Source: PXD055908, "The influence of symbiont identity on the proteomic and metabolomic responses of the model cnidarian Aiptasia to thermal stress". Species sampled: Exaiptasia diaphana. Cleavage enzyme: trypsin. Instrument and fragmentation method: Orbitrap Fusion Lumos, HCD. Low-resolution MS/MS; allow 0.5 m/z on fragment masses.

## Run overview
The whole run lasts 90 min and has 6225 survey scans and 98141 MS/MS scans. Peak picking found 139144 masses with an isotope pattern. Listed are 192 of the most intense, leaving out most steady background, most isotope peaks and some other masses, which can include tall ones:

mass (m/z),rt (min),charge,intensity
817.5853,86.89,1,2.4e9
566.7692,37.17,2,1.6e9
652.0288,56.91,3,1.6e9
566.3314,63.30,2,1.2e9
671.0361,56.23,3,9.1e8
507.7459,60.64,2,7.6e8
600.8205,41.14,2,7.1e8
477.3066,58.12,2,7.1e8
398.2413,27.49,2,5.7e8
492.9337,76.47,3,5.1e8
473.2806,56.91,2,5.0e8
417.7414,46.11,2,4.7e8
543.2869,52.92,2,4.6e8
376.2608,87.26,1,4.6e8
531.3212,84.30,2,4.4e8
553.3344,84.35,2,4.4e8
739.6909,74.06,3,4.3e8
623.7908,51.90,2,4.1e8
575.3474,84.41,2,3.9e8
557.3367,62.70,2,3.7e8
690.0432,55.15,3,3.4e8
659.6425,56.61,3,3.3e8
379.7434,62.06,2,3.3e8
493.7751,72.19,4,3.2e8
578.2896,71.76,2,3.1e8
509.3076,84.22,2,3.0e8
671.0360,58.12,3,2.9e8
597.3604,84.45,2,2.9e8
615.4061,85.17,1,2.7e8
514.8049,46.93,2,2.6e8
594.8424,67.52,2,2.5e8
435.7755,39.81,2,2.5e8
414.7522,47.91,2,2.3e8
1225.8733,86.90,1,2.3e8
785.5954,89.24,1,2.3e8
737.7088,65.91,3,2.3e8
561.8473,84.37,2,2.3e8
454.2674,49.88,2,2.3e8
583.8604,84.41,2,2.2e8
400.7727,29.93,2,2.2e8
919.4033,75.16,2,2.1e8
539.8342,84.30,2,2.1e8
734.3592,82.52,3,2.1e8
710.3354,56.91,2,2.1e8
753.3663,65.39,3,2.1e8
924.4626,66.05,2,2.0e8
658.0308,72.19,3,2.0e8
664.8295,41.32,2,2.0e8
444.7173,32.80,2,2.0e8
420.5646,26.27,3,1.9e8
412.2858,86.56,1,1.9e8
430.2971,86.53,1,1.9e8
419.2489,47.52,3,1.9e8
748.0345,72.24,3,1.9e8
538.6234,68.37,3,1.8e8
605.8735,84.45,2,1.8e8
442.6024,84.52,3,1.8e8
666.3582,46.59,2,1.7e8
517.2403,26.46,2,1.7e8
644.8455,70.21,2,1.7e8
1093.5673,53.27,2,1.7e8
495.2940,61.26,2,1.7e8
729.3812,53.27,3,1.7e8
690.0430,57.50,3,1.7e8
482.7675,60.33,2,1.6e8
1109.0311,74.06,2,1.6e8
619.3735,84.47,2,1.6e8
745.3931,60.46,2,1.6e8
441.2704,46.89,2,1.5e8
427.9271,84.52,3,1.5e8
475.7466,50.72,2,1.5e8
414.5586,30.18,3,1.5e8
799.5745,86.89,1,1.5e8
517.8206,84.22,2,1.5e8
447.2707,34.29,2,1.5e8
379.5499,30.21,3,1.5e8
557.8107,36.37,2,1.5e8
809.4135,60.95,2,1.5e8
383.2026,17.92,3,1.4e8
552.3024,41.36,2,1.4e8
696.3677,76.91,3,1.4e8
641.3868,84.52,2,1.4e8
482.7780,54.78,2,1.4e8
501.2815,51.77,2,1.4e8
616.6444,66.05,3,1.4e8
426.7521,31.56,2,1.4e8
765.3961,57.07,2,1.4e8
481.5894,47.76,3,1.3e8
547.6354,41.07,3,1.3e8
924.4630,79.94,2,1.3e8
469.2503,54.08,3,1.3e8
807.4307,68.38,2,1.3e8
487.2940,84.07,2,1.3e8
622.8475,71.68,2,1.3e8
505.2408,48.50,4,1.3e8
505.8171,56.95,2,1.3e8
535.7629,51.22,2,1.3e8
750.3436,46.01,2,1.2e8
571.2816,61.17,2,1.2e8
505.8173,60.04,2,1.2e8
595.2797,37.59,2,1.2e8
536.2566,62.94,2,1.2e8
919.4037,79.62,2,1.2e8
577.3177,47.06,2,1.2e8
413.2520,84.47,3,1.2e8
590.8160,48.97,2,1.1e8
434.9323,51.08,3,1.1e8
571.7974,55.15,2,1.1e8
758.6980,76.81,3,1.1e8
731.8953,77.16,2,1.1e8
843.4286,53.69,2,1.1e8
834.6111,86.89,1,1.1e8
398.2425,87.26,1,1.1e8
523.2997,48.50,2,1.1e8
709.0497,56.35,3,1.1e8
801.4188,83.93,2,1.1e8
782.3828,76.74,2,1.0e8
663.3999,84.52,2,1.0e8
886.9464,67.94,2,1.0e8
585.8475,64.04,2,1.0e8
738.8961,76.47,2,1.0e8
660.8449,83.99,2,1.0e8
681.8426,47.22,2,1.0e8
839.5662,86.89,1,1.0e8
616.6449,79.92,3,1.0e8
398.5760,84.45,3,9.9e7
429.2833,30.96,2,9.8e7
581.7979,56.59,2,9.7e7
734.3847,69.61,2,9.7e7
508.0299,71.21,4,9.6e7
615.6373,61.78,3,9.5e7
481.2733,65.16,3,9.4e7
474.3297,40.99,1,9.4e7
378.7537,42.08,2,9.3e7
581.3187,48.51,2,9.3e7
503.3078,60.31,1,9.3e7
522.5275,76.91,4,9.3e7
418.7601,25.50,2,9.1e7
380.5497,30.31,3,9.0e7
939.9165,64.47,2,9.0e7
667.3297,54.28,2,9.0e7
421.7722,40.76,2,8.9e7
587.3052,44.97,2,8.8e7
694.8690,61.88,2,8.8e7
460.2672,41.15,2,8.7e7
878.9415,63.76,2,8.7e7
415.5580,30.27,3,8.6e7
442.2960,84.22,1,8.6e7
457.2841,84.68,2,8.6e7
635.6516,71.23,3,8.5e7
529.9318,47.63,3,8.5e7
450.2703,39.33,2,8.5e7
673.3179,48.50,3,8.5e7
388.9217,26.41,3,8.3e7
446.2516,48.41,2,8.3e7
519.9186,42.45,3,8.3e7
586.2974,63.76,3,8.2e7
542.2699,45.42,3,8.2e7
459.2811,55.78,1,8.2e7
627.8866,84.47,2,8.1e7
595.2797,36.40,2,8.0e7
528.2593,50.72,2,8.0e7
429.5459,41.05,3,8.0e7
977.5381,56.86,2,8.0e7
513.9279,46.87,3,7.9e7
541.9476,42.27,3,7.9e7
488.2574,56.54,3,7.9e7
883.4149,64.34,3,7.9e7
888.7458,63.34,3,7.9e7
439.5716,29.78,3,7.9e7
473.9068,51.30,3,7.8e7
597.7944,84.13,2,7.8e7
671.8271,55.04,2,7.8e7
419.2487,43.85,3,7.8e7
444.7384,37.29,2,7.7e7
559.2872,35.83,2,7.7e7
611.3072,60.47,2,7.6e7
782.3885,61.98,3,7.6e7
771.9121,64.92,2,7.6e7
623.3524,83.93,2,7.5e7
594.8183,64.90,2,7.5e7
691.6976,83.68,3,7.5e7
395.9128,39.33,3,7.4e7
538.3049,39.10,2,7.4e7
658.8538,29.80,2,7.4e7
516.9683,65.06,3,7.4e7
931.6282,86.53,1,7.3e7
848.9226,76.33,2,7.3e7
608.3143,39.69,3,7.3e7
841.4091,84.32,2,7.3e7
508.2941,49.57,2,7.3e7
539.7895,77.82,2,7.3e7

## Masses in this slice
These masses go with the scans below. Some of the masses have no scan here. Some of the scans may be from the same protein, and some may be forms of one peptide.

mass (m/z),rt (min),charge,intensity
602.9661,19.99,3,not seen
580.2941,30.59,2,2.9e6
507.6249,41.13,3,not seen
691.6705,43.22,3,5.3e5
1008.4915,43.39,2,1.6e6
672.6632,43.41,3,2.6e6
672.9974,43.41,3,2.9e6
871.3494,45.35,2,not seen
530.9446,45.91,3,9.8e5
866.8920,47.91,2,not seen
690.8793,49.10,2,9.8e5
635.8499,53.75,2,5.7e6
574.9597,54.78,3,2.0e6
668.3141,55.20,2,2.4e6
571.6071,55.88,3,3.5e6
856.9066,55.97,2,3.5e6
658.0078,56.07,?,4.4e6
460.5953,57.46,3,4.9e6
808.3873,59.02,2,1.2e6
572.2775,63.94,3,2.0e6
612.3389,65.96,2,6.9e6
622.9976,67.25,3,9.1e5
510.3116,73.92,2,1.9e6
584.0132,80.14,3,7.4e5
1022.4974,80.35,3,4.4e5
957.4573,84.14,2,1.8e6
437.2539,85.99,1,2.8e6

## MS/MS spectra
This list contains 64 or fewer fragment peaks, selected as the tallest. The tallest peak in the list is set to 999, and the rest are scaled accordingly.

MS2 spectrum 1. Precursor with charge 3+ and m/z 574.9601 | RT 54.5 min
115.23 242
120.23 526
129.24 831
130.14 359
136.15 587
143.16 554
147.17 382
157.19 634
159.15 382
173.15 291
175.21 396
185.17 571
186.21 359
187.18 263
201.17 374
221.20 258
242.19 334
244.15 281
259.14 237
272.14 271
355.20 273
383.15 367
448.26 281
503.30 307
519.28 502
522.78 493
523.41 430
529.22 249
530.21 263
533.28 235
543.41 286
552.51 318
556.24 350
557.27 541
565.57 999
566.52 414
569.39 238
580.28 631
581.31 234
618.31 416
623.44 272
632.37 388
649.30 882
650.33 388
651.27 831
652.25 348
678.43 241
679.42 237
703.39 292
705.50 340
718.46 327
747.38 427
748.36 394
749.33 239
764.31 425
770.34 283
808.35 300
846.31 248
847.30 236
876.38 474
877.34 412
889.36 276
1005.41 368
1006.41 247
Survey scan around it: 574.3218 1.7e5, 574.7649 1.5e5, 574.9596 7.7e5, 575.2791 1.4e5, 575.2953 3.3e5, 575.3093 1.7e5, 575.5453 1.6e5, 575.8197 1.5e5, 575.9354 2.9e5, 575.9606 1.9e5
Rank 1: ALEM[Oxidation]AADQLLAGPGH[Carbamidomethyl]R 70% or none of these 30%
Matched peaks: 175.21 (y1), 523.41 (y4), 580.28 (y5), 651.27 (y6), 764.31 (y7), 1005.41 (y9), 503.30 (y9++), 705.50 (y13++), 770.34 (y14++), 185.17 (b2), 718.46 (b7), 846.31 (b8), 649.30 (b13++), 157.19 (a2), 581.31 (y5 isotope), 652.25 (y6 isotope), 1006.41 (y9 isotope)

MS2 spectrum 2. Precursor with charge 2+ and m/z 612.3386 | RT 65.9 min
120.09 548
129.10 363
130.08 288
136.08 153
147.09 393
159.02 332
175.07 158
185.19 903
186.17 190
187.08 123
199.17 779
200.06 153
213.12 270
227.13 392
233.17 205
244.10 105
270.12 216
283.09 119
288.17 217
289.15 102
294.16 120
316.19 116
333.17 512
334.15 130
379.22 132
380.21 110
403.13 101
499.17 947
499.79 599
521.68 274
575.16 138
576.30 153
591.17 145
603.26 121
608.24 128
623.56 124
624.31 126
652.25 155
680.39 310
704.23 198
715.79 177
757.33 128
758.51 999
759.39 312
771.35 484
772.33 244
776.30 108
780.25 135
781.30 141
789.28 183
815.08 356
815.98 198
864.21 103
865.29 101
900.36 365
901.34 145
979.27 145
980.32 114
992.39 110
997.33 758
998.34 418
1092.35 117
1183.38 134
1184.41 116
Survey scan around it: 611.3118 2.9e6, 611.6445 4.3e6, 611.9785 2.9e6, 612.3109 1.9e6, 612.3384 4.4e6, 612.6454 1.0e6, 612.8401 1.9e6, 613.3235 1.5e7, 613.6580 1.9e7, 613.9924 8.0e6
Rank 1: IIPEYSNIFK 99%
Matched peaks: 147.09 (y1), 294.16 (y2), 608.24 (y5), 771.35 (y6), 900.36 (y7), 997.33 (y8), 499.17 (y8++), 227.13 (b2), 129.10 (y1-H2O), 199.17 (a2), 603.26 (parent-H2O++), 120.09 (F immonium), 136.08 (Y immonium), 772.33 (y6 isotope), 901.34 (y7 isotope), 998.34 (y8 isotope)

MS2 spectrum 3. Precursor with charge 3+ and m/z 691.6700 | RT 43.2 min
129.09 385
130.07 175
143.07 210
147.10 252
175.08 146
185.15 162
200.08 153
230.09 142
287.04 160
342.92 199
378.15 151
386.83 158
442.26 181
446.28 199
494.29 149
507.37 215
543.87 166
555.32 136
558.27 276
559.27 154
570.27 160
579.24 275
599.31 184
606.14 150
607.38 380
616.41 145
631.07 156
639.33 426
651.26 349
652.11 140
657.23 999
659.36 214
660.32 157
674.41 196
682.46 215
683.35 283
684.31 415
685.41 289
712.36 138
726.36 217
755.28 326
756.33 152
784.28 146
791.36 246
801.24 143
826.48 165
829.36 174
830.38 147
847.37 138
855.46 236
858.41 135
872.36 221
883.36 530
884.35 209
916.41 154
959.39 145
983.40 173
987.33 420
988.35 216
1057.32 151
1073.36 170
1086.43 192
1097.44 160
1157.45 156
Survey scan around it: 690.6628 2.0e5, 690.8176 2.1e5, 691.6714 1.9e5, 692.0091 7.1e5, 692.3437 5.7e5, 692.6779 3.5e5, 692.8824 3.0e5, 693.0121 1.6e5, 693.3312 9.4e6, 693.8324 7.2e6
Rank 1: IVQDGVC[Carbamidomethyl]SGGSPSGLTPE[Carbamidomethyl]QK 70% or none of these 30%
Matched peaks: 147.10 (y1), 558.27 (y4), 659.36 (y5), 829.36 (y7), 507.37 (y9++), 129.09 (y1-H2O), 185.15 (a2), 386.83 (y6++ or b7++), 570.27 (b12-H2O++ or y11-H2O++), 579.24 (y11++ or b12++), 651.26 (y13++ or b14++), 755.28 (b7-NH3 or y6-NH3), 916.41 (y8 or b9), 1157.45 (b12 or y11)

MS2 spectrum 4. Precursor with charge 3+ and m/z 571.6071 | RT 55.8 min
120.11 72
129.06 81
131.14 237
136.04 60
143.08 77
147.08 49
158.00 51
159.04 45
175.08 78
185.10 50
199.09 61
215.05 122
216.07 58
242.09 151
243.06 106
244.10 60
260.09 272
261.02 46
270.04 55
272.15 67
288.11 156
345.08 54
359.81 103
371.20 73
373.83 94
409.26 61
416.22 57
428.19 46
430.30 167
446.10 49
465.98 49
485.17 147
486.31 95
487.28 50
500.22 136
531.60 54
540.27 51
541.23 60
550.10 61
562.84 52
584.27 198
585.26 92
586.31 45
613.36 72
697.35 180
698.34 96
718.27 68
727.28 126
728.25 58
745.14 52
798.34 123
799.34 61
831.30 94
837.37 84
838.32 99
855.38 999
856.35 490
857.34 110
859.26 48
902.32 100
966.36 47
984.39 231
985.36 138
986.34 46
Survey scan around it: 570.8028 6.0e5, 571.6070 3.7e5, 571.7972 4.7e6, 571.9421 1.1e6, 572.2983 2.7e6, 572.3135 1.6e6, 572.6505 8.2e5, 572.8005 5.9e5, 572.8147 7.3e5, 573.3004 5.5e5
Rank 1: DGPSNNC[Carbamidomethyl]IQNLEVPR 99%
Matched peaks: 175.08 (y1), 272.15 (y2), 371.20 (y3), 500.22 (y4), 613.36 (y5), 727.28 (y6), 855.38 (y7), 428.19 (y7++), 270.04 (b3), 745.14 (b7), 158.00 (y1-NH3), 837.37 (y7-H2O), 242.09 (a3), 728.25 (y6 isotope), 856.35 (y7 isotope)

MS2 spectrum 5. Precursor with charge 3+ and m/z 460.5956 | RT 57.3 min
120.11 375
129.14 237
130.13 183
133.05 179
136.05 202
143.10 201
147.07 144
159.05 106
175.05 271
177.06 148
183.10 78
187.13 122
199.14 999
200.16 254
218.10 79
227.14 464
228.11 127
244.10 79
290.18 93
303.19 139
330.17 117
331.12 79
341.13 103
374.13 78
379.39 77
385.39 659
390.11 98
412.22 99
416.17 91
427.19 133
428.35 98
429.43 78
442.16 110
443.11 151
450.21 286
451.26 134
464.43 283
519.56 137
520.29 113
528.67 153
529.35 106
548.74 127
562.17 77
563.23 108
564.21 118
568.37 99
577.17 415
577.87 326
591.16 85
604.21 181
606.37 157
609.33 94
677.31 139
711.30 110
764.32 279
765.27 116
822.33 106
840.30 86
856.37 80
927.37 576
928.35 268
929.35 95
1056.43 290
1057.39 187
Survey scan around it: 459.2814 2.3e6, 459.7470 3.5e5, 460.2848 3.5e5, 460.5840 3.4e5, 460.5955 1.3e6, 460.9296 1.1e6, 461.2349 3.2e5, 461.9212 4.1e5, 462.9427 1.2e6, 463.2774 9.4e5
Compared with scan 2, this peptide measures about 156.10 Da heavier. Shared peaks include that scan's b2. Shifted by that mass: that scan's y1 to 303.19 (y2 here), y2 to 450.21 (y3 here), y5 to 764.32 (y6 here), y6 to 927.37 (y7 here), y7 to 1056.43 (y8 here).
Rank 1: IIPEYSNIFKR 99%
Matched peaks: 175.05 (y1), 303.19 (y2), 450.21 (y3), 563.23 (y4), 677.31 (y5), 764.32 (y6), 927.37 (y7), 464.43 (y7++), 1056.43 (y8), 528.67 (y8++), 577.17 (y9++), 385.39 (y9+++), 227.14 (b2), 199.14 (a2), 120.11 (F immonium), 136.05 (Y immonium), 765.27 (y6 isotope), 928.35 (y7 isotope), 1057.39 (y8 isotope)

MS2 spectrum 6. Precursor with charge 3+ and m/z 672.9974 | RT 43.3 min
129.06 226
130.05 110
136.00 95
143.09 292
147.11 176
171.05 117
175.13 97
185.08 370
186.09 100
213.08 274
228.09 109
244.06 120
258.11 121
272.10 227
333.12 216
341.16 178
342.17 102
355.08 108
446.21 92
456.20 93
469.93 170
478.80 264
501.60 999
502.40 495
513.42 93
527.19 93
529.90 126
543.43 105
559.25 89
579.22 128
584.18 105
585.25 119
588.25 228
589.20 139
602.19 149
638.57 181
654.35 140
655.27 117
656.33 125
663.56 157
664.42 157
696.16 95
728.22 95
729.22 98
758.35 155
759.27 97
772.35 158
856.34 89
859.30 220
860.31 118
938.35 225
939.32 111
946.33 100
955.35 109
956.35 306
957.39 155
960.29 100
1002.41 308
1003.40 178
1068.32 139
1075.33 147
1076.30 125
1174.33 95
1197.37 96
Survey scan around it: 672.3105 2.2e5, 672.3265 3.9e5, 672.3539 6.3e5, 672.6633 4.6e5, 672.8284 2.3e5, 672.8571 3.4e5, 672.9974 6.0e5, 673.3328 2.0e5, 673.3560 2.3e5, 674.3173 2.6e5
Rank 1: IVQDGVC[Carbamidomethyl]SGGSPSGLTPEQK selected as M+1 99%
Matched peaks: 147.11 (y1), 602.19 (y5), 772.35 (y7), 956.35 (y9), 213.08 (b2), 341.16 (b3), 456.20 (b4), 758.35 (b16++), 129.06 (y1-H2O), 258.11 (y2-NH3), 585.25 (y5-NH3), 955.35 (b10-H2O), 185.08 (a2), 579.22 (y12++ or b12++), 859.30 (b8 or y8), 957.39 (y9 isotope)

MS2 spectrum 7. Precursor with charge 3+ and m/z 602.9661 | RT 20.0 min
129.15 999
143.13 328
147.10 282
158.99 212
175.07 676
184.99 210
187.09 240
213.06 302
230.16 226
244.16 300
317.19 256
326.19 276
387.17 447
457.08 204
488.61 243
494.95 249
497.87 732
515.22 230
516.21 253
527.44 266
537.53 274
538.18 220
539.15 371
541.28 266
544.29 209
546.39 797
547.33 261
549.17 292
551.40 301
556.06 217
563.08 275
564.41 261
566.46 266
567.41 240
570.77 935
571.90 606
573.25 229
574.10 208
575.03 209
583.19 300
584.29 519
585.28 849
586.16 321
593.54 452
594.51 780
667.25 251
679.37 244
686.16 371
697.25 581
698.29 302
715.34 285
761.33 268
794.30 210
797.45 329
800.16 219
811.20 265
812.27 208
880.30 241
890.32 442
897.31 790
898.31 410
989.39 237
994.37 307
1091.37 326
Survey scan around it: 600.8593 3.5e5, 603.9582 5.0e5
Rank 1: ETIEKNPPPNNGQPDR selected as M+1 99%
Matched peaks: 175.07 (y1), 387.17 (y3), 515.22 (y4), 686.16 (y6), 800.16 (y7), 897.31 (y8), 994.37 (y9), 497.87 (y9++), 1091.37 (y10), 546.39 (y10++), 667.25 (y12++), 715.34 (b6), 880.30 (y8-NH3), 583.19 (b5-H2O), 697.25 (b6-H2O), 794.30 (b7-H2O), 573.25 (a5), 698.29 (b6-H2O isotope), 898.31 (y8 isotope)

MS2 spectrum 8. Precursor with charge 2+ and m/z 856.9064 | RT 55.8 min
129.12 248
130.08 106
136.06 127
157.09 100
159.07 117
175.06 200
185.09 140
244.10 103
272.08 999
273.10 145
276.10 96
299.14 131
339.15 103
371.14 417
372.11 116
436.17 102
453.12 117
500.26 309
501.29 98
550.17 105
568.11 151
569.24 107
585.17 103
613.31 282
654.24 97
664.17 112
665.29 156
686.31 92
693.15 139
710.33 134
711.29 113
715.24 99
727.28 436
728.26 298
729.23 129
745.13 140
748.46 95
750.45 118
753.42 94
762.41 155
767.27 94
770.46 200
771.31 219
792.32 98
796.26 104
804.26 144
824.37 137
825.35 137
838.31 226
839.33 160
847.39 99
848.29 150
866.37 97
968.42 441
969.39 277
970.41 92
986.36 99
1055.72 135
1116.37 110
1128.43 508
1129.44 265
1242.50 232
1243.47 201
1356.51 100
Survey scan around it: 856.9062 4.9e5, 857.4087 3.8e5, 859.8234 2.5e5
Same neutral mass as scan 4, at another charge and at about the same time. Recurring here: scan 4's b7, y1, y2, y3, y4, y5 and y6.
Rank 1: DGPSNNC[Carbamidomethyl]IQNLEVPR 99%
Matched peaks: 175.06 (y1), 272.08 (y2), 371.14 (y3), 500.26 (y4), 613.31 (y5), 727.28 (y6), 968.42 (y8), 1128.43 (y9), 1242.50 (y10), 1356.51 (y11), 585.17 (b6), 745.13 (b7), 986.36 (b9), 157.09 (y1-H2O), 710.33 (y6-NH3), 838.31 (y7-NH3), 453.12 (b5-H2O), 568.11 (b6-NH3), 372.11 (y3 isotope), 501.29 (y4 isotope), 969.39 (y8 isotope), 1129.44 (y9 isotope), 1243.47 (y10 isotope)

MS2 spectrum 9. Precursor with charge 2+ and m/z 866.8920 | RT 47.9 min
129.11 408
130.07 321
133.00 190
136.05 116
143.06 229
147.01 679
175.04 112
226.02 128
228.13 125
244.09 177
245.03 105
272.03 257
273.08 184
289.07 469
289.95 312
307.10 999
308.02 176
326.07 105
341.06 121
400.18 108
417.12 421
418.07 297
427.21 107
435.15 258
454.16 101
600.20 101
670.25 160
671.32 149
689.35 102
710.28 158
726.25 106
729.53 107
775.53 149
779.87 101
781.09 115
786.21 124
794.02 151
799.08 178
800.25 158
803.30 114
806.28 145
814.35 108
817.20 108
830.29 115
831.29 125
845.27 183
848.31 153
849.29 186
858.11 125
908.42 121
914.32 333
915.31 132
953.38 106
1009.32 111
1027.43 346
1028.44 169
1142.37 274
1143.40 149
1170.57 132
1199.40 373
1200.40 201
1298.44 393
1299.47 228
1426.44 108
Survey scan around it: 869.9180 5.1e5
Rank 1: KPDITDEDIDGVQC[Carbamidomethyl]Q 99%
Matched peaks: 147.01 (y1), 307.10 (y2), 435.15 (y3), 226.02 (b2), 341.06 (b3), 454.16 (b4), 670.25 (b6), 914.32 (b8), 1027.43 (b9), 1142.37 (b10), 1199.40 (b11), 1298.44 (b12), 1426.44 (b13), 129.11 (y1-H2O), 289.07 (y2-H2O), 417.12 (y3-H2O), 1009.32 (b9-H2O), 858.11 (parent-H2O++), 915.31 (b8 isotope), 1028.44 (b9 isotope), 1143.40 (b10 isotope), 1200.40 (b11 isotope), 1299.47 (b12 isotope)

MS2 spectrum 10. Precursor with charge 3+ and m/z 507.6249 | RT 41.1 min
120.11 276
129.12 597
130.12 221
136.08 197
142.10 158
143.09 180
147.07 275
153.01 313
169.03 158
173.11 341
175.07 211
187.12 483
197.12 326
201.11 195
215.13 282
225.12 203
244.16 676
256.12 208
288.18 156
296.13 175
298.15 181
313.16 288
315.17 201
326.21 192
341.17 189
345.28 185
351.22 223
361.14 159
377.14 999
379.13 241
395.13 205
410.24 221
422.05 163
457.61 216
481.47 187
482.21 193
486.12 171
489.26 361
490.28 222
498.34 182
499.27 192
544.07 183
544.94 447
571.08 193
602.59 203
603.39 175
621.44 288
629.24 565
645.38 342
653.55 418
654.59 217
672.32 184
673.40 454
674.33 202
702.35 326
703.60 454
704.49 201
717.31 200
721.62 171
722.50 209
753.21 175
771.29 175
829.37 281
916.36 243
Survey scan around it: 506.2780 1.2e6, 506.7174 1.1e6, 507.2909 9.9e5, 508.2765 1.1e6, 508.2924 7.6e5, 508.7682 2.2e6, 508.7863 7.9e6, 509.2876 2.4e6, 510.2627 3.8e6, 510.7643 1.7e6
Rank 1: LTTVQM[Oxidation]KPFLTPK selected as M+1 99%
Matched peaks: 147.07 (y1), 244.16 (y2), 345.28 (y3), 173.11 (y3++), 702.35 (y6), 489.26 (y8++), 653.55 (y11++), 703.60 (y12++), 215.13 (b2), 129.12 (y1-H2O), 197.12 (b2-H2O), 298.15 (b3-H2O), 187.12 (a2), 288.18 (a3), 120.11 (F immonium)

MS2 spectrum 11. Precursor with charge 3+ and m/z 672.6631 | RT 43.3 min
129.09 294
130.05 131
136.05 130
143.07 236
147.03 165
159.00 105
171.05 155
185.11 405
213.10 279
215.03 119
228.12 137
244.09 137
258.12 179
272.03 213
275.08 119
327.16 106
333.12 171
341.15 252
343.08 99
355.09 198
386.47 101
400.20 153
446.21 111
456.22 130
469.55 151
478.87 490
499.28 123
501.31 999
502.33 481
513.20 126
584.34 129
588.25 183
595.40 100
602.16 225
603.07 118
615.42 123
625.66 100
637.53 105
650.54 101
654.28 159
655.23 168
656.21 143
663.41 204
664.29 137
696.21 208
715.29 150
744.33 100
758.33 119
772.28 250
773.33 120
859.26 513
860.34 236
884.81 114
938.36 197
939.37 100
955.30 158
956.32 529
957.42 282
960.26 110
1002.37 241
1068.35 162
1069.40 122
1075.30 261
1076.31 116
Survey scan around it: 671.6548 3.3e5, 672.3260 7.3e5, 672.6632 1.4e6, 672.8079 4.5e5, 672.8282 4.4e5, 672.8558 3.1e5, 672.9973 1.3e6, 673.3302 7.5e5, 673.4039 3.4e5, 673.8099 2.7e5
Rank 1: IVQDGVC[Carbamidomethyl]SGGSPSGLTPEQK 99%
Matched peaks: 147.03 (y1), 275.08 (y2), 501.31 (y4), 602.16 (y5), 715.29 (y6), 956.32 (y9), 478.87 (y9++), 213.10 (b2), 341.15 (b3), 456.22 (b4), 513.20 (b5), 758.33 (b16++), 938.36 (y9-H2O), 185.11 (a2), 772.28 (y7 or b7), 859.26 (y8 or b8), 603.07 (y5 isotope), 939.37 (y9-H2O isotope), 957.42 (y9 isotope)

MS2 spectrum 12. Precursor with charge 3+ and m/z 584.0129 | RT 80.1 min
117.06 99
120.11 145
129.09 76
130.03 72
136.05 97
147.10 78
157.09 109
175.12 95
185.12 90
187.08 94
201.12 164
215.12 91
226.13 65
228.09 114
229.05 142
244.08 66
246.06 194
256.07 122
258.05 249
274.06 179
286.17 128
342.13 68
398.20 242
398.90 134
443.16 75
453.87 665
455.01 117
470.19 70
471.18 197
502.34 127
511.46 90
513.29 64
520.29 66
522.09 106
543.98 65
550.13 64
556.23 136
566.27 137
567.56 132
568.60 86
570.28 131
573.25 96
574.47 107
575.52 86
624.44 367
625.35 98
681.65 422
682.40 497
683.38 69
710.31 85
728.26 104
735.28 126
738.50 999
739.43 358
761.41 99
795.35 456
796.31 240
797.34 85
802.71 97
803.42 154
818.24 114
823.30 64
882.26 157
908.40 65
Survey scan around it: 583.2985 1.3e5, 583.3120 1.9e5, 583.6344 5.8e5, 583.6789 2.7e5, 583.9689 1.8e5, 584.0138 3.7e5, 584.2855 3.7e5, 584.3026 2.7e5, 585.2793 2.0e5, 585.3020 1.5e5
Rank 1: ALTLAEEILPQGPVAVK selected as M+1 99%
Matched peaks: 147.10 (y1), 246.06 (y2), 513.29 (y5), 570.28 (y6), 795.35 (y8), 908.40 (y9), 511.46 (y10++), 185.12 (b2), 286.17 (b3), 470.19 (b5), 728.26 (b7), 129.09 (y1-H2O), 228.09 (y2-H2O), 229.05 (y2-NH3), 710.31 (b7-H2O), 823.30 (b8-H2O), 157.09 (a2), 258.05 (a3), 398.20 (y8++ or y4-H2O), 796.31 (y8 isotope)

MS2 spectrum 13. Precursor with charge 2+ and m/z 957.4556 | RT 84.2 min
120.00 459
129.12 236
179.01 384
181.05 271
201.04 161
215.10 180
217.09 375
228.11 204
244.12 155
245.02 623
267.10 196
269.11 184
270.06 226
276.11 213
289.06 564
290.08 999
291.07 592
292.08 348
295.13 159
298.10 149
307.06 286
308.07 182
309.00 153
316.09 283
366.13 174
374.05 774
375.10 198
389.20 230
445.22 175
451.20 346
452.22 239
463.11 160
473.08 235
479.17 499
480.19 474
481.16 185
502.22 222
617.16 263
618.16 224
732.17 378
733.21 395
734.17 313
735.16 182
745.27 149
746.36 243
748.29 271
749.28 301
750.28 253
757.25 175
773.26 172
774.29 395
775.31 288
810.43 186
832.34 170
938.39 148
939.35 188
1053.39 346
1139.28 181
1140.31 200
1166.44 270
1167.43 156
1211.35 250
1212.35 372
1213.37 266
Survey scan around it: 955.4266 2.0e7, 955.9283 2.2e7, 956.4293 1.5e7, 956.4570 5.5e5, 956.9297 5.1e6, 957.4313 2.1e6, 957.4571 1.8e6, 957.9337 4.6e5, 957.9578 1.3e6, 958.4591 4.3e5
Rank 1: DEEVFQLDSFSDLIEK 99%
Matched peaks: 276.11 (y2), 389.20 (y3), 502.22 (y4), 617.16 (y5), 938.39 (y8), 1053.39 (y9), 1166.44 (y10), 245.02 (b2), 374.05 (b3), 473.08 (b4), 748.29 (b6), 129.12 (y1-H2O), 217.09 (a2), 445.22 (a4), 120.00 (F immonium), 375.10 (b3 isotope), 1167.43 (y10 isotope)

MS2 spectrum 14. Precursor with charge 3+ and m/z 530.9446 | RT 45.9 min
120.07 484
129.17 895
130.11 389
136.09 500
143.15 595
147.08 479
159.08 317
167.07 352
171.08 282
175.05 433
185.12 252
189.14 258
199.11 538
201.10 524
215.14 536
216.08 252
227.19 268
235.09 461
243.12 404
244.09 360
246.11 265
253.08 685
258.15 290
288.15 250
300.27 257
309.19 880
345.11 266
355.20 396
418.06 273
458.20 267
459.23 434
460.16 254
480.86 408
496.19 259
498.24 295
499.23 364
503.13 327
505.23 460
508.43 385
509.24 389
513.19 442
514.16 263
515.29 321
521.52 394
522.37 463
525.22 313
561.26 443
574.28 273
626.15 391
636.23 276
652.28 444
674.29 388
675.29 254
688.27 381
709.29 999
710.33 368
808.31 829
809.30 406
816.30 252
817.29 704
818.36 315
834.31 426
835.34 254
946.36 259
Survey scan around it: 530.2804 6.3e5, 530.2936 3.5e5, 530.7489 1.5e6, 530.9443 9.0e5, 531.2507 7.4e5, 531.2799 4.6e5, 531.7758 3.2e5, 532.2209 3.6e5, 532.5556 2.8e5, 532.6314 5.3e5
Rank 1: KRDDLEC[Carbamidomethyl]LSEVVK 99%
Matched peaks: 147.08 (y1), 246.11 (y2), 345.11 (y3), 561.26 (y5), 674.29 (y6), 834.31 (y7), 418.06 (y7++), 143.15 (b2++), 515.29 (b4), 258.15 (b4++), 459.23 (b7++), 946.36 (y8-NH3), 498.24 (b4-NH3), 525.22 (parent-H2O+++), 835.34 (y7 isotope)

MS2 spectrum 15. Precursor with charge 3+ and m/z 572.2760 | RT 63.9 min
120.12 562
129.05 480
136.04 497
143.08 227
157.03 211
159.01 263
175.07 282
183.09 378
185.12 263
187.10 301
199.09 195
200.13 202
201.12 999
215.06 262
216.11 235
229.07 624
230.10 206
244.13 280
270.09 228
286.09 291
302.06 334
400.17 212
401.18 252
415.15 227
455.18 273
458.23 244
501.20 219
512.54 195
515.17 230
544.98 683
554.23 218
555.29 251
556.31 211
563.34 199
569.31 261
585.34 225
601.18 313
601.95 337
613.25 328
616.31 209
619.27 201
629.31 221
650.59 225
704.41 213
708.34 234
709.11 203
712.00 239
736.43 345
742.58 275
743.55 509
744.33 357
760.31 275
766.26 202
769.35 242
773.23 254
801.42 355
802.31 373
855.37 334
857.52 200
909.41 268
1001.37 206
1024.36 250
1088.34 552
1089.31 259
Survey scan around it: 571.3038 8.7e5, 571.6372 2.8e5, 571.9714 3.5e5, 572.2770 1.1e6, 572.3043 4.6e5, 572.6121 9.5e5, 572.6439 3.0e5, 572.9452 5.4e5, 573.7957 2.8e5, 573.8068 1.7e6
Rank 1: LDADVISDIC[Carbamidomethyl]M[Oxidation]YKR 99%
Matched peaks: 175.07 (y1), 613.25 (y4), 773.23 (y5), 1001.37 (y7), 501.20 (y7++), 1088.34 (y8), 544.98 (y8++), 601.18 (y9++), 708.34 (y11++), 743.55 (y12++), 801.42 (y13++), 229.07 (b2), 157.03 (y1-H2O), 286.09 (y2-NH3), 616.31 (b11-H2O++), 201.12 (a2), 415.15 (b4 or b8++), 136.04 (Y immonium), 1089.31 (y8 isotope)

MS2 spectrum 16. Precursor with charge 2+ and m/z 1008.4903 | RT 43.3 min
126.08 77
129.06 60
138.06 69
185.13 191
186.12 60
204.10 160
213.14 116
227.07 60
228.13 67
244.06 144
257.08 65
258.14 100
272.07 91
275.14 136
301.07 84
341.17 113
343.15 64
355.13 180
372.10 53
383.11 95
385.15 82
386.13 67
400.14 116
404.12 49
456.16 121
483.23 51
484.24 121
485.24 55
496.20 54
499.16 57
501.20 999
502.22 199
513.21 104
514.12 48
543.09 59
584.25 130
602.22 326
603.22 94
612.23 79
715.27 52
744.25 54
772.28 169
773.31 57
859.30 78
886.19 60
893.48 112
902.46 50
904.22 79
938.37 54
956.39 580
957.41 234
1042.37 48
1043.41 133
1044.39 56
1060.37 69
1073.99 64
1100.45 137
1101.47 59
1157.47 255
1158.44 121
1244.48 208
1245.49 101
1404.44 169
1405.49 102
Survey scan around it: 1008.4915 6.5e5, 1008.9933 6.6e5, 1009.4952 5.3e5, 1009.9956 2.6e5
The same neutral mass as scan 11, at another charge and at about the same time. Shared peaks include that scan's b3, b4, b5, y2, y4, y5, y6 and y9.
Rank 1: IVQDGVC[Carbamidomethyl]SGGSPSGLTPEQK 99%
Matched peaks: 275.14 (y2), 404.12 (y3), 501.20 (y4), 602.22 (y5), 715.27 (y6), 956.39 (y9), 1043.41 (y10), 1100.45 (y11), 1404.44 (y14), 902.46 (y18++), 213.14 (b2), 341.17 (b3), 456.16 (b4), 513.21 (b5), 612.23 (b6), 1060.37 (b11), 129.06 (y1-H2O), 257.08 (y2-H2O), 258.14 (y2-NH3), 483.23 (y4-H2O), 484.24 (y4-NH3), 938.37 (y9-H2O), 893.48 (y18-H2O++), 496.20 (b5-NH3), 1042.37 (b11-H2O), 185.13 (a2), 744.25 (a7), 584.25 (a6 or y5-H2O), 772.28 (b7 or y7), 1157.47 (y12 or b12), 1244.48 (y13 or b13), 502.22 (y4 isotope), 514.12 (b5 isotope), 603.22 (y5 isotope), 957.41 (y9 isotope), 1044.39 (y10 isotope), 1101.47 (y11 isotope), 1405.49 (y14 isotope)

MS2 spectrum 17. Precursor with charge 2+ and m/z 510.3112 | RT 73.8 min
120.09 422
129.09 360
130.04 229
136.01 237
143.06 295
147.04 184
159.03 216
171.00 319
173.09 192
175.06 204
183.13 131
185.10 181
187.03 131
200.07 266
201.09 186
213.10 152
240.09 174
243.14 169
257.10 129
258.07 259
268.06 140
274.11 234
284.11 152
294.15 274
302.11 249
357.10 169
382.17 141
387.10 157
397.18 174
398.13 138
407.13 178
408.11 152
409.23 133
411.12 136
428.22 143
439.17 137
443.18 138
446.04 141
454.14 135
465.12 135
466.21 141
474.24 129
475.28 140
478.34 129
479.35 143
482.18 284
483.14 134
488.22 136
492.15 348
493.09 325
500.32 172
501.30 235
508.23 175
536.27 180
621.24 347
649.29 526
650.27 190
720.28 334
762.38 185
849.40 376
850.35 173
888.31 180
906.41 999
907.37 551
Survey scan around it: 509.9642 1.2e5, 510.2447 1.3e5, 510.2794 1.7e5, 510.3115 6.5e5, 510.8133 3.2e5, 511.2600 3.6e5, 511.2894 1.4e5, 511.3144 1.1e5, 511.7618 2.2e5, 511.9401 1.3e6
Rank 1: IGSIIEIFK 99%
Matched peaks: 147.04 (y1), 294.15 (y2), 407.13 (y3), 536.27 (y4), 649.29 (y5), 762.38 (y6), 849.40 (y7), 906.41 (y8), 171.00 (b2), 258.07 (b3), 129.09 (y1-H2O), 240.09 (b3-H2O), 466.21 (b5-H2O), 143.06 (a2), 501.30 (parent-H2O++), 120.09 (F immonium), 650.27 (y5 isotope), 850.35 (y7 isotope), 907.37 (y8 isotope)

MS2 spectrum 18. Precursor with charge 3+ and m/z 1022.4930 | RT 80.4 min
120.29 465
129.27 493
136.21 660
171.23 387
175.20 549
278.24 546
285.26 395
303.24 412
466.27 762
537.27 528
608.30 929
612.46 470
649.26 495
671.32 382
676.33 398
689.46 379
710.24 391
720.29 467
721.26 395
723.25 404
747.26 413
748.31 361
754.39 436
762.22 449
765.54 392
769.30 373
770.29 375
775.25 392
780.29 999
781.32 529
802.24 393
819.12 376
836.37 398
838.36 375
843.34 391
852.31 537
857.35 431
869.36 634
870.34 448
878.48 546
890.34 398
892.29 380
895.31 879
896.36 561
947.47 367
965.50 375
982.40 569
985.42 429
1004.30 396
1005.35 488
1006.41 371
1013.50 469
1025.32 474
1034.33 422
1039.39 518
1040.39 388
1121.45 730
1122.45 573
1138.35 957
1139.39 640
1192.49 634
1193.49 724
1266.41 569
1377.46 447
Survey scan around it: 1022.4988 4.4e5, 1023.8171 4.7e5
Rank 1: VVNGLEAADIGLAEYGVQQNEDGDAAYQR 99%
Matched peaks: 175.20 (y1), 303.24 (y2), 466.27 (y3), 537.27 (y4), 608.30 (y5), 723.25 (y6), 780.29 (y7), 895.31 (y8), 1138.35 (y10), 1266.41 (y11), 857.35 (y15++), 1192.49 (y22++), 754.39 (b8), 869.36 (b9), 982.40 (b10), 1039.39 (b11), 836.37 (b17++), 171.23 (a2), 136.21 (Y immonium), 781.32 (y7 isotope), 870.34 (b9 isotope), 896.36 (y8 isotope), 1040.39 (b11 isotope), 1139.39 (y10 isotope)

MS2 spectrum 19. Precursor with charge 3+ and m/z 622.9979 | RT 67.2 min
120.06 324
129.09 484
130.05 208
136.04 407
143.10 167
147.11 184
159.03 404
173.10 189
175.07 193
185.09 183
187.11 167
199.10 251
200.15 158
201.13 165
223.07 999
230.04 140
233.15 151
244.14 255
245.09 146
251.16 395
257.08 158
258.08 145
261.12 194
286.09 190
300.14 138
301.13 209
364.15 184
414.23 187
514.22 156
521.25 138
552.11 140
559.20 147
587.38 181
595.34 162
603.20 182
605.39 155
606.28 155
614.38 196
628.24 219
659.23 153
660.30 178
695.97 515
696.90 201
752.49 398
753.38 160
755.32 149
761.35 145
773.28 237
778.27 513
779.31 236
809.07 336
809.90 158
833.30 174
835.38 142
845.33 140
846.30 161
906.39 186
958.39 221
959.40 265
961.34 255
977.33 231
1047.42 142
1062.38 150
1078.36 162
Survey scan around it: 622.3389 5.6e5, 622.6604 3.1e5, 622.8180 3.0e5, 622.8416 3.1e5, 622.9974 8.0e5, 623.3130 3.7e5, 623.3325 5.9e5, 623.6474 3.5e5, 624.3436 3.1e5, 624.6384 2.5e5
Rank 1: SYLLWNLAKPEYQNK 99%
Matched peaks: 147.11 (y1), 261.12 (y2), 552.11 (y4), 778.27 (y6), 906.39 (y7), 977.33 (y8), 603.20 (y10++), 695.97 (y11++), 752.49 (y12++), 809.07 (y13++), 251.16 (b2), 364.15 (b3), 961.34 (b8), 129.09 (y1-H2O), 244.14 (y2-NH3), 761.35 (y6-NH3), 223.07 (a2), 136.04 (Y immonium), 159.03 (W immonium), 779.31 (y6 isotope)

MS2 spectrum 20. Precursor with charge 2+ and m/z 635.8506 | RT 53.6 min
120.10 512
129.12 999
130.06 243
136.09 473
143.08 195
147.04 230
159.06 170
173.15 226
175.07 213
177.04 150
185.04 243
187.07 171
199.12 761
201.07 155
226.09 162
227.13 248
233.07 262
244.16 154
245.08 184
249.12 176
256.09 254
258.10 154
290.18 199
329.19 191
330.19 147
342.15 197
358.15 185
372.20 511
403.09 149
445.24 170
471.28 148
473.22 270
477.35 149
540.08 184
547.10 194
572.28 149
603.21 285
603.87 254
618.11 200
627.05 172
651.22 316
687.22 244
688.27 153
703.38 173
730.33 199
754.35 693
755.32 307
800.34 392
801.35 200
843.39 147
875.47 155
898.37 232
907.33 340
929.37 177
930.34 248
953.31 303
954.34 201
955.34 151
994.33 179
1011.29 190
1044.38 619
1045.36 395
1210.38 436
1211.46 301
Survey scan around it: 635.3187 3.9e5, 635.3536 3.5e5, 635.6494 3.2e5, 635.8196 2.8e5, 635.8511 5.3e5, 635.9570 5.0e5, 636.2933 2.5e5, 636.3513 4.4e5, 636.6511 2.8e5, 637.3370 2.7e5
Rank 1: LIDELDVTPQK 99%
Matched peaks: 147.04 (y1), 372.20 (y3), 473.22 (y4), 572.28 (y5), 687.22 (y6), 800.34 (y7), 929.37 (y8), 1044.38 (y9), 227.13 (b2), 342.15 (b3), 471.28 (b4), 129.12 (y1-H2O), 258.10 (y2-NH3), 199.12 (a2), 627.05 (parent-H2O++), 801.35 (y7 isotope), 1045.36 (y9 isotope)

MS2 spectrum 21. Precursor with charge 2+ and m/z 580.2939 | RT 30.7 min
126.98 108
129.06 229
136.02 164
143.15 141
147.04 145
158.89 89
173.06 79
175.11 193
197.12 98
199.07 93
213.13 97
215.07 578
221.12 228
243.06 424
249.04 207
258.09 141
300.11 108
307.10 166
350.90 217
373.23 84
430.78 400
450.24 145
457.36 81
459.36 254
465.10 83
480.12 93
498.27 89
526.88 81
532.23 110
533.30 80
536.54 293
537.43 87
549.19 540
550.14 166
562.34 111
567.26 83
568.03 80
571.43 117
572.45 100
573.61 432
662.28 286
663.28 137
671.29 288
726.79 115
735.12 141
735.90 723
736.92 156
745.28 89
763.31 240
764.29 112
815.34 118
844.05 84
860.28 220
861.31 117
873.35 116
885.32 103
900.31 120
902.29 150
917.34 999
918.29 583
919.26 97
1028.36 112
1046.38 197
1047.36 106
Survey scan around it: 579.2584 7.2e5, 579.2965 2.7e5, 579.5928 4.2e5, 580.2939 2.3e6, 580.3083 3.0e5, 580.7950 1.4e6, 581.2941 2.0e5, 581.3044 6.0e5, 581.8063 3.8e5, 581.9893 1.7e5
Rank 1: LEGPTINQC[Carbamidomethyl]K 99%
Matched peaks: 147.04 (y1), 307.10 (y2), 549.19 (y4), 662.28 (y5), 763.31 (y6), 860.28 (y7), 430.78 (y7++), 917.34 (y8), 459.36 (y8++), 1046.38 (y9), 243.06 (b2), 300.11 (b3), 498.27 (b5), 129.06 (y1-H2O), 745.28 (y6-H2O), 480.12 (b5-H2O), 215.07 (a2), 571.43 (parent-H2O++), 550.14 (y4 isotope), 663.28 (y5 isotope), 764.29 (y6 isotope), 861.31 (y7 isotope), 918.29 (y8 isotope), 1047.36 (y9 isotope)

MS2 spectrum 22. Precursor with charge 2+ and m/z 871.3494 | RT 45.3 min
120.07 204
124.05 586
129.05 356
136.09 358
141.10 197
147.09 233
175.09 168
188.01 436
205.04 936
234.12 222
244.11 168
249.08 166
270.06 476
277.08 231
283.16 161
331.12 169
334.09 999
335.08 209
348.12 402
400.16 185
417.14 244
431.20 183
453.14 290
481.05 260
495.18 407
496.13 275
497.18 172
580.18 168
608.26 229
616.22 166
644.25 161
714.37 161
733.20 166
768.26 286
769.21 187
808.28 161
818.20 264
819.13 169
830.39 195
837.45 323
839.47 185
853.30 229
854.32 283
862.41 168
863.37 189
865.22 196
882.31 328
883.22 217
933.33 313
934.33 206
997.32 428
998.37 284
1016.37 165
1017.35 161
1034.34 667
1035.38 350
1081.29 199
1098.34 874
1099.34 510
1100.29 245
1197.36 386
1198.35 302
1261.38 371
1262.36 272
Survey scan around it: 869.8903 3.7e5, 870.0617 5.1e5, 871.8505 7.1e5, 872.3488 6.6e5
Rank 1: GM[Oxidation]EFYTDNC[Carbamidomethyl]LM[Oxidation]NSK 99%
Matched peaks: 147.09 (y1), 234.12 (y2), 348.12 (y3), 495.18 (y4), 608.26 (y5), 768.26 (y6), 882.31 (y7), 997.32 (y8), 1098.34 (y9), 1261.38 (y10), 205.04 (b2), 334.09 (b3), 481.05 (b4), 644.25 (b5), 129.05 (y1-H2O), 331.12 (y3-NH3), 453.14 (a4), 616.22 (a5), 862.41 (parent-H2O++), 120.07 (F immonium), 136.09 (Y immonium), 883.22 (y7 isotope), 998.37 (y8 isotope), 1099.34 (y9 isotope), 1262.36 (y10 isotope)

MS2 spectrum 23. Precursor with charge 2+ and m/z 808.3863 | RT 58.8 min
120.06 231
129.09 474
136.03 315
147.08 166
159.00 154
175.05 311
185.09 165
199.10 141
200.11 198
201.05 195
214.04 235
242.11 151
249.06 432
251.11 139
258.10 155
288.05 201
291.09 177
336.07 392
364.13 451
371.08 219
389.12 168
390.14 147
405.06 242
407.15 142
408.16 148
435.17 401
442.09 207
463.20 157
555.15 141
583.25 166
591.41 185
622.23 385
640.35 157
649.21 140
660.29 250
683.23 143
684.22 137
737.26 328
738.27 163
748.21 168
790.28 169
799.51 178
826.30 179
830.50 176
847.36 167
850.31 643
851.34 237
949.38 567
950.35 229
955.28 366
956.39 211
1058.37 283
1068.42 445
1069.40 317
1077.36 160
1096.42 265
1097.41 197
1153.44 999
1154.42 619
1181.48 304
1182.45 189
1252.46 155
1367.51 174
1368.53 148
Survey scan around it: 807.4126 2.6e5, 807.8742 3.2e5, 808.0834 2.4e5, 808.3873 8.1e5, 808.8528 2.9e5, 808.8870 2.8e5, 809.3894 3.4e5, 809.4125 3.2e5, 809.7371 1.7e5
Rank 1: TM[Oxidation]DVGFVIDSSSSVR 99%
Matched peaks: 175.05 (y1), 622.23 (y6), 737.26 (y7), 850.31 (y8), 949.38 (y9), 1096.42 (y10), 1153.44 (y11), 1252.46 (y12), 1367.51 (y13), 249.06 (b2), 364.13 (b3), 463.20 (b4), 649.21 (b6-H2O), 748.21 (b7-H2O), 336.07 (a3), 435.17 (a4), 799.51 (parent-H2O++), 120.06 (F immonium), 738.27 (y7 isotope), 851.34 (y8 isotope), 950.35 (y9 isotope), 1097.41 (y10 isotope), 1154.42 (y11 isotope), 1368.53 (y13 isotope)

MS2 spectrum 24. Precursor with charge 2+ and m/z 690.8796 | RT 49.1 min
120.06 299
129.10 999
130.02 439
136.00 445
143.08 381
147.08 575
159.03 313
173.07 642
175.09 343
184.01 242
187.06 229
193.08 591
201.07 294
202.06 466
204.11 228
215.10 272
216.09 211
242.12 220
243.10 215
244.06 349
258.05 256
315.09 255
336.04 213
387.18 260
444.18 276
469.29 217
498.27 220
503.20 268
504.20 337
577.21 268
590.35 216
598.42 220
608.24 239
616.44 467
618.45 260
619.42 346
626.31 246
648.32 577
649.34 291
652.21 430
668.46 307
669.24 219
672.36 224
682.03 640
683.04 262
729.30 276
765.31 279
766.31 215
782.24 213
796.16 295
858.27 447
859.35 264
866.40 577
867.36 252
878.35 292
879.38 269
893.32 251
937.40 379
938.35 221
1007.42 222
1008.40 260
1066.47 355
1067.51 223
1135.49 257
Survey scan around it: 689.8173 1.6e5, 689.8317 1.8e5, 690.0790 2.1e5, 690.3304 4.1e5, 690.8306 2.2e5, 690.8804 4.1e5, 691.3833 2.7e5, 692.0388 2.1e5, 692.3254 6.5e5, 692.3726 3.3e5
Rank 1: [Carbamidomethyl]-SGLEAHIIEQVK 60% or none of these 40%
Matched peaks: 147.08 (y1), 503.20 (y4), 616.44 (y5), 729.30 (y6), 866.40 (y7), 937.40 (y8), 469.29 (y8++), 1066.47 (y9), 590.35 (y10++), 202.06 (b2), 315.09 (b3), 444.18 (b4), 652.21 (b6), 765.31 (b7), 878.35 (b8), 1007.42 (b9), 504.20 (b9++), 1135.49 (b10), 129.10 (y1-H2O), 184.01 (b2-H2O), 682.03 (parent-H2O++), 867.36 (y7 isotope), 938.35 (y8 isotope), 1067.51 (y9 isotope)

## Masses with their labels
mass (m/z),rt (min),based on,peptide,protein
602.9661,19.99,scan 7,ETIEKNPPPNNGQPDR selected as M+1,Uncharacterized protein (A0A913YV72)
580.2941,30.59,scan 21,LEGPTINQC[Carbamidomethyl]K,Uncharacterized protein (A0A913YV72)
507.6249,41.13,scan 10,LTTVQM[Oxidation]KPFLTPK selected as M+1,Uncharacterized protein (A0A913YV72)
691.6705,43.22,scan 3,IVQDGVC[Carbamidomethyl]SGGSPSGLTPE[Carbamidomethyl]QK (uncertain),"Uncharacterized protein (A0A913YV72), if the peptide is right"
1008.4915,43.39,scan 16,IVQDGVC[Carbamidomethyl]SGGSPSGLTPEQK,Uncharacterized protein (A0A913YV72)
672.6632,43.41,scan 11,IVQDGVC[Carbamidomethyl]SGGSPSGLTPEQK,Uncharacterized protein (A0A913YV72)
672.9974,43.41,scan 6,IVQDGVC[Carbamidomethyl]SGGSPSGLTPEQK selected as M+1,Uncharacterized protein (A0A913YV72)
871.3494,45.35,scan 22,GM[Oxidation]EFYTDNC[Carbamidomethyl]LM[Oxidation]NSK,Uncharacterized protein (A0A913YV72)
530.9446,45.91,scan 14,KRDDLEC[Carbamidomethyl]LSEVVK,Uncharacterized protein (A0A913YV72)
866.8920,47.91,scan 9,KPDITDEDIDGVQC[Carbamidomethyl]Q,Uncharacterized protein (A0A913YV72)
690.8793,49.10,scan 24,[Carbamidomethyl]-SGLEAHIIEQVK (uncertain),"Uncharacterized protein (A0A913YV72), if the peptide is right"
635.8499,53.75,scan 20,LIDELDVTPQK,VWFA domain-containing protein (A0A913XZF9)
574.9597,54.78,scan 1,ALEM[Oxidation]AADQLLAGPGH[Carbamidomethyl]R (uncertain),"VWFA domain-containing protein (A0A913XZF9), if the peptide is right"
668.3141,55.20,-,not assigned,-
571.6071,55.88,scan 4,DGPSNNC[Carbamidomethyl]IQNLEVPR,VWFA domain-containing protein (A0A913XZF9)
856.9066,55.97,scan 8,DGPSNNC[Carbamidomethyl]IQNLEVPR,VWFA domain-containing protein (A0A913XZF9)
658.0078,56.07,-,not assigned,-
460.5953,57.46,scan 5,IIPEYSNIFKR,Uncharacterized protein (A0A913YV72)
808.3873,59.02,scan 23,TM[Oxidation]DVGFVIDSSSSVR,VWFA domain-containing protein (A0A913XZF9)
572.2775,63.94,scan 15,LDADVISDIC[Carbamidomethyl]M[Oxidation]YKR,Uncharacterized protein (A0A913YV72)
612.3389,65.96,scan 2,IIPEYSNIFK,Uncharacterized protein (A0A913YV72)
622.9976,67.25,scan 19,SYLLWNLAKPEYQNK,VWFA domain-containing protein (A0A913XZF9)
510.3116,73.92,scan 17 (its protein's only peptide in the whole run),IGSIIEIFK,DM10 domain-containing protein (A0A913XW34) (rests on one peptide)
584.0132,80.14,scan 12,ALTLAEEILPQGPVAVK selected as M+1,Uncharacterized protein (A0A913X2Q1)
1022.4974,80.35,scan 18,VVNGLEAADIGLAEYGVQQNEDGDAAYQR,Uncharacterized protein (A0A913X2Q1)
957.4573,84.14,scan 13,DEEVFQLDSFSDLIEK,VWFA domain-containing protein (A0A913XZF9)
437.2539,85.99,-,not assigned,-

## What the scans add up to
- Scans 2, 5, 6, 7, 9, 10, 11, 14, 15, 16, 21 and 22: 10 peptides of Uncharacterized protein (A0A913YV72). These scans cover residues 153-165, 608-623, 632-642, 702-711, 735-768, 783-796 and 799-826 of its 826 residues. Scans 3 and 24 may belong here too.
- Scans 4, 8, 13, 19, 20 and 23: 5 peptides of VWFA domain-containing protein (A0A913XZF9). These scans cover residues 116-130, 227-241, 255-265, 277-291 and 388-403 of its 417 residues. Scan 1 may belong here too.
- Scans 12 and 18: 2 peptides of Uncharacterized protein (A0A913X2Q1). These scans cover residues 212-257 of its 309 residues.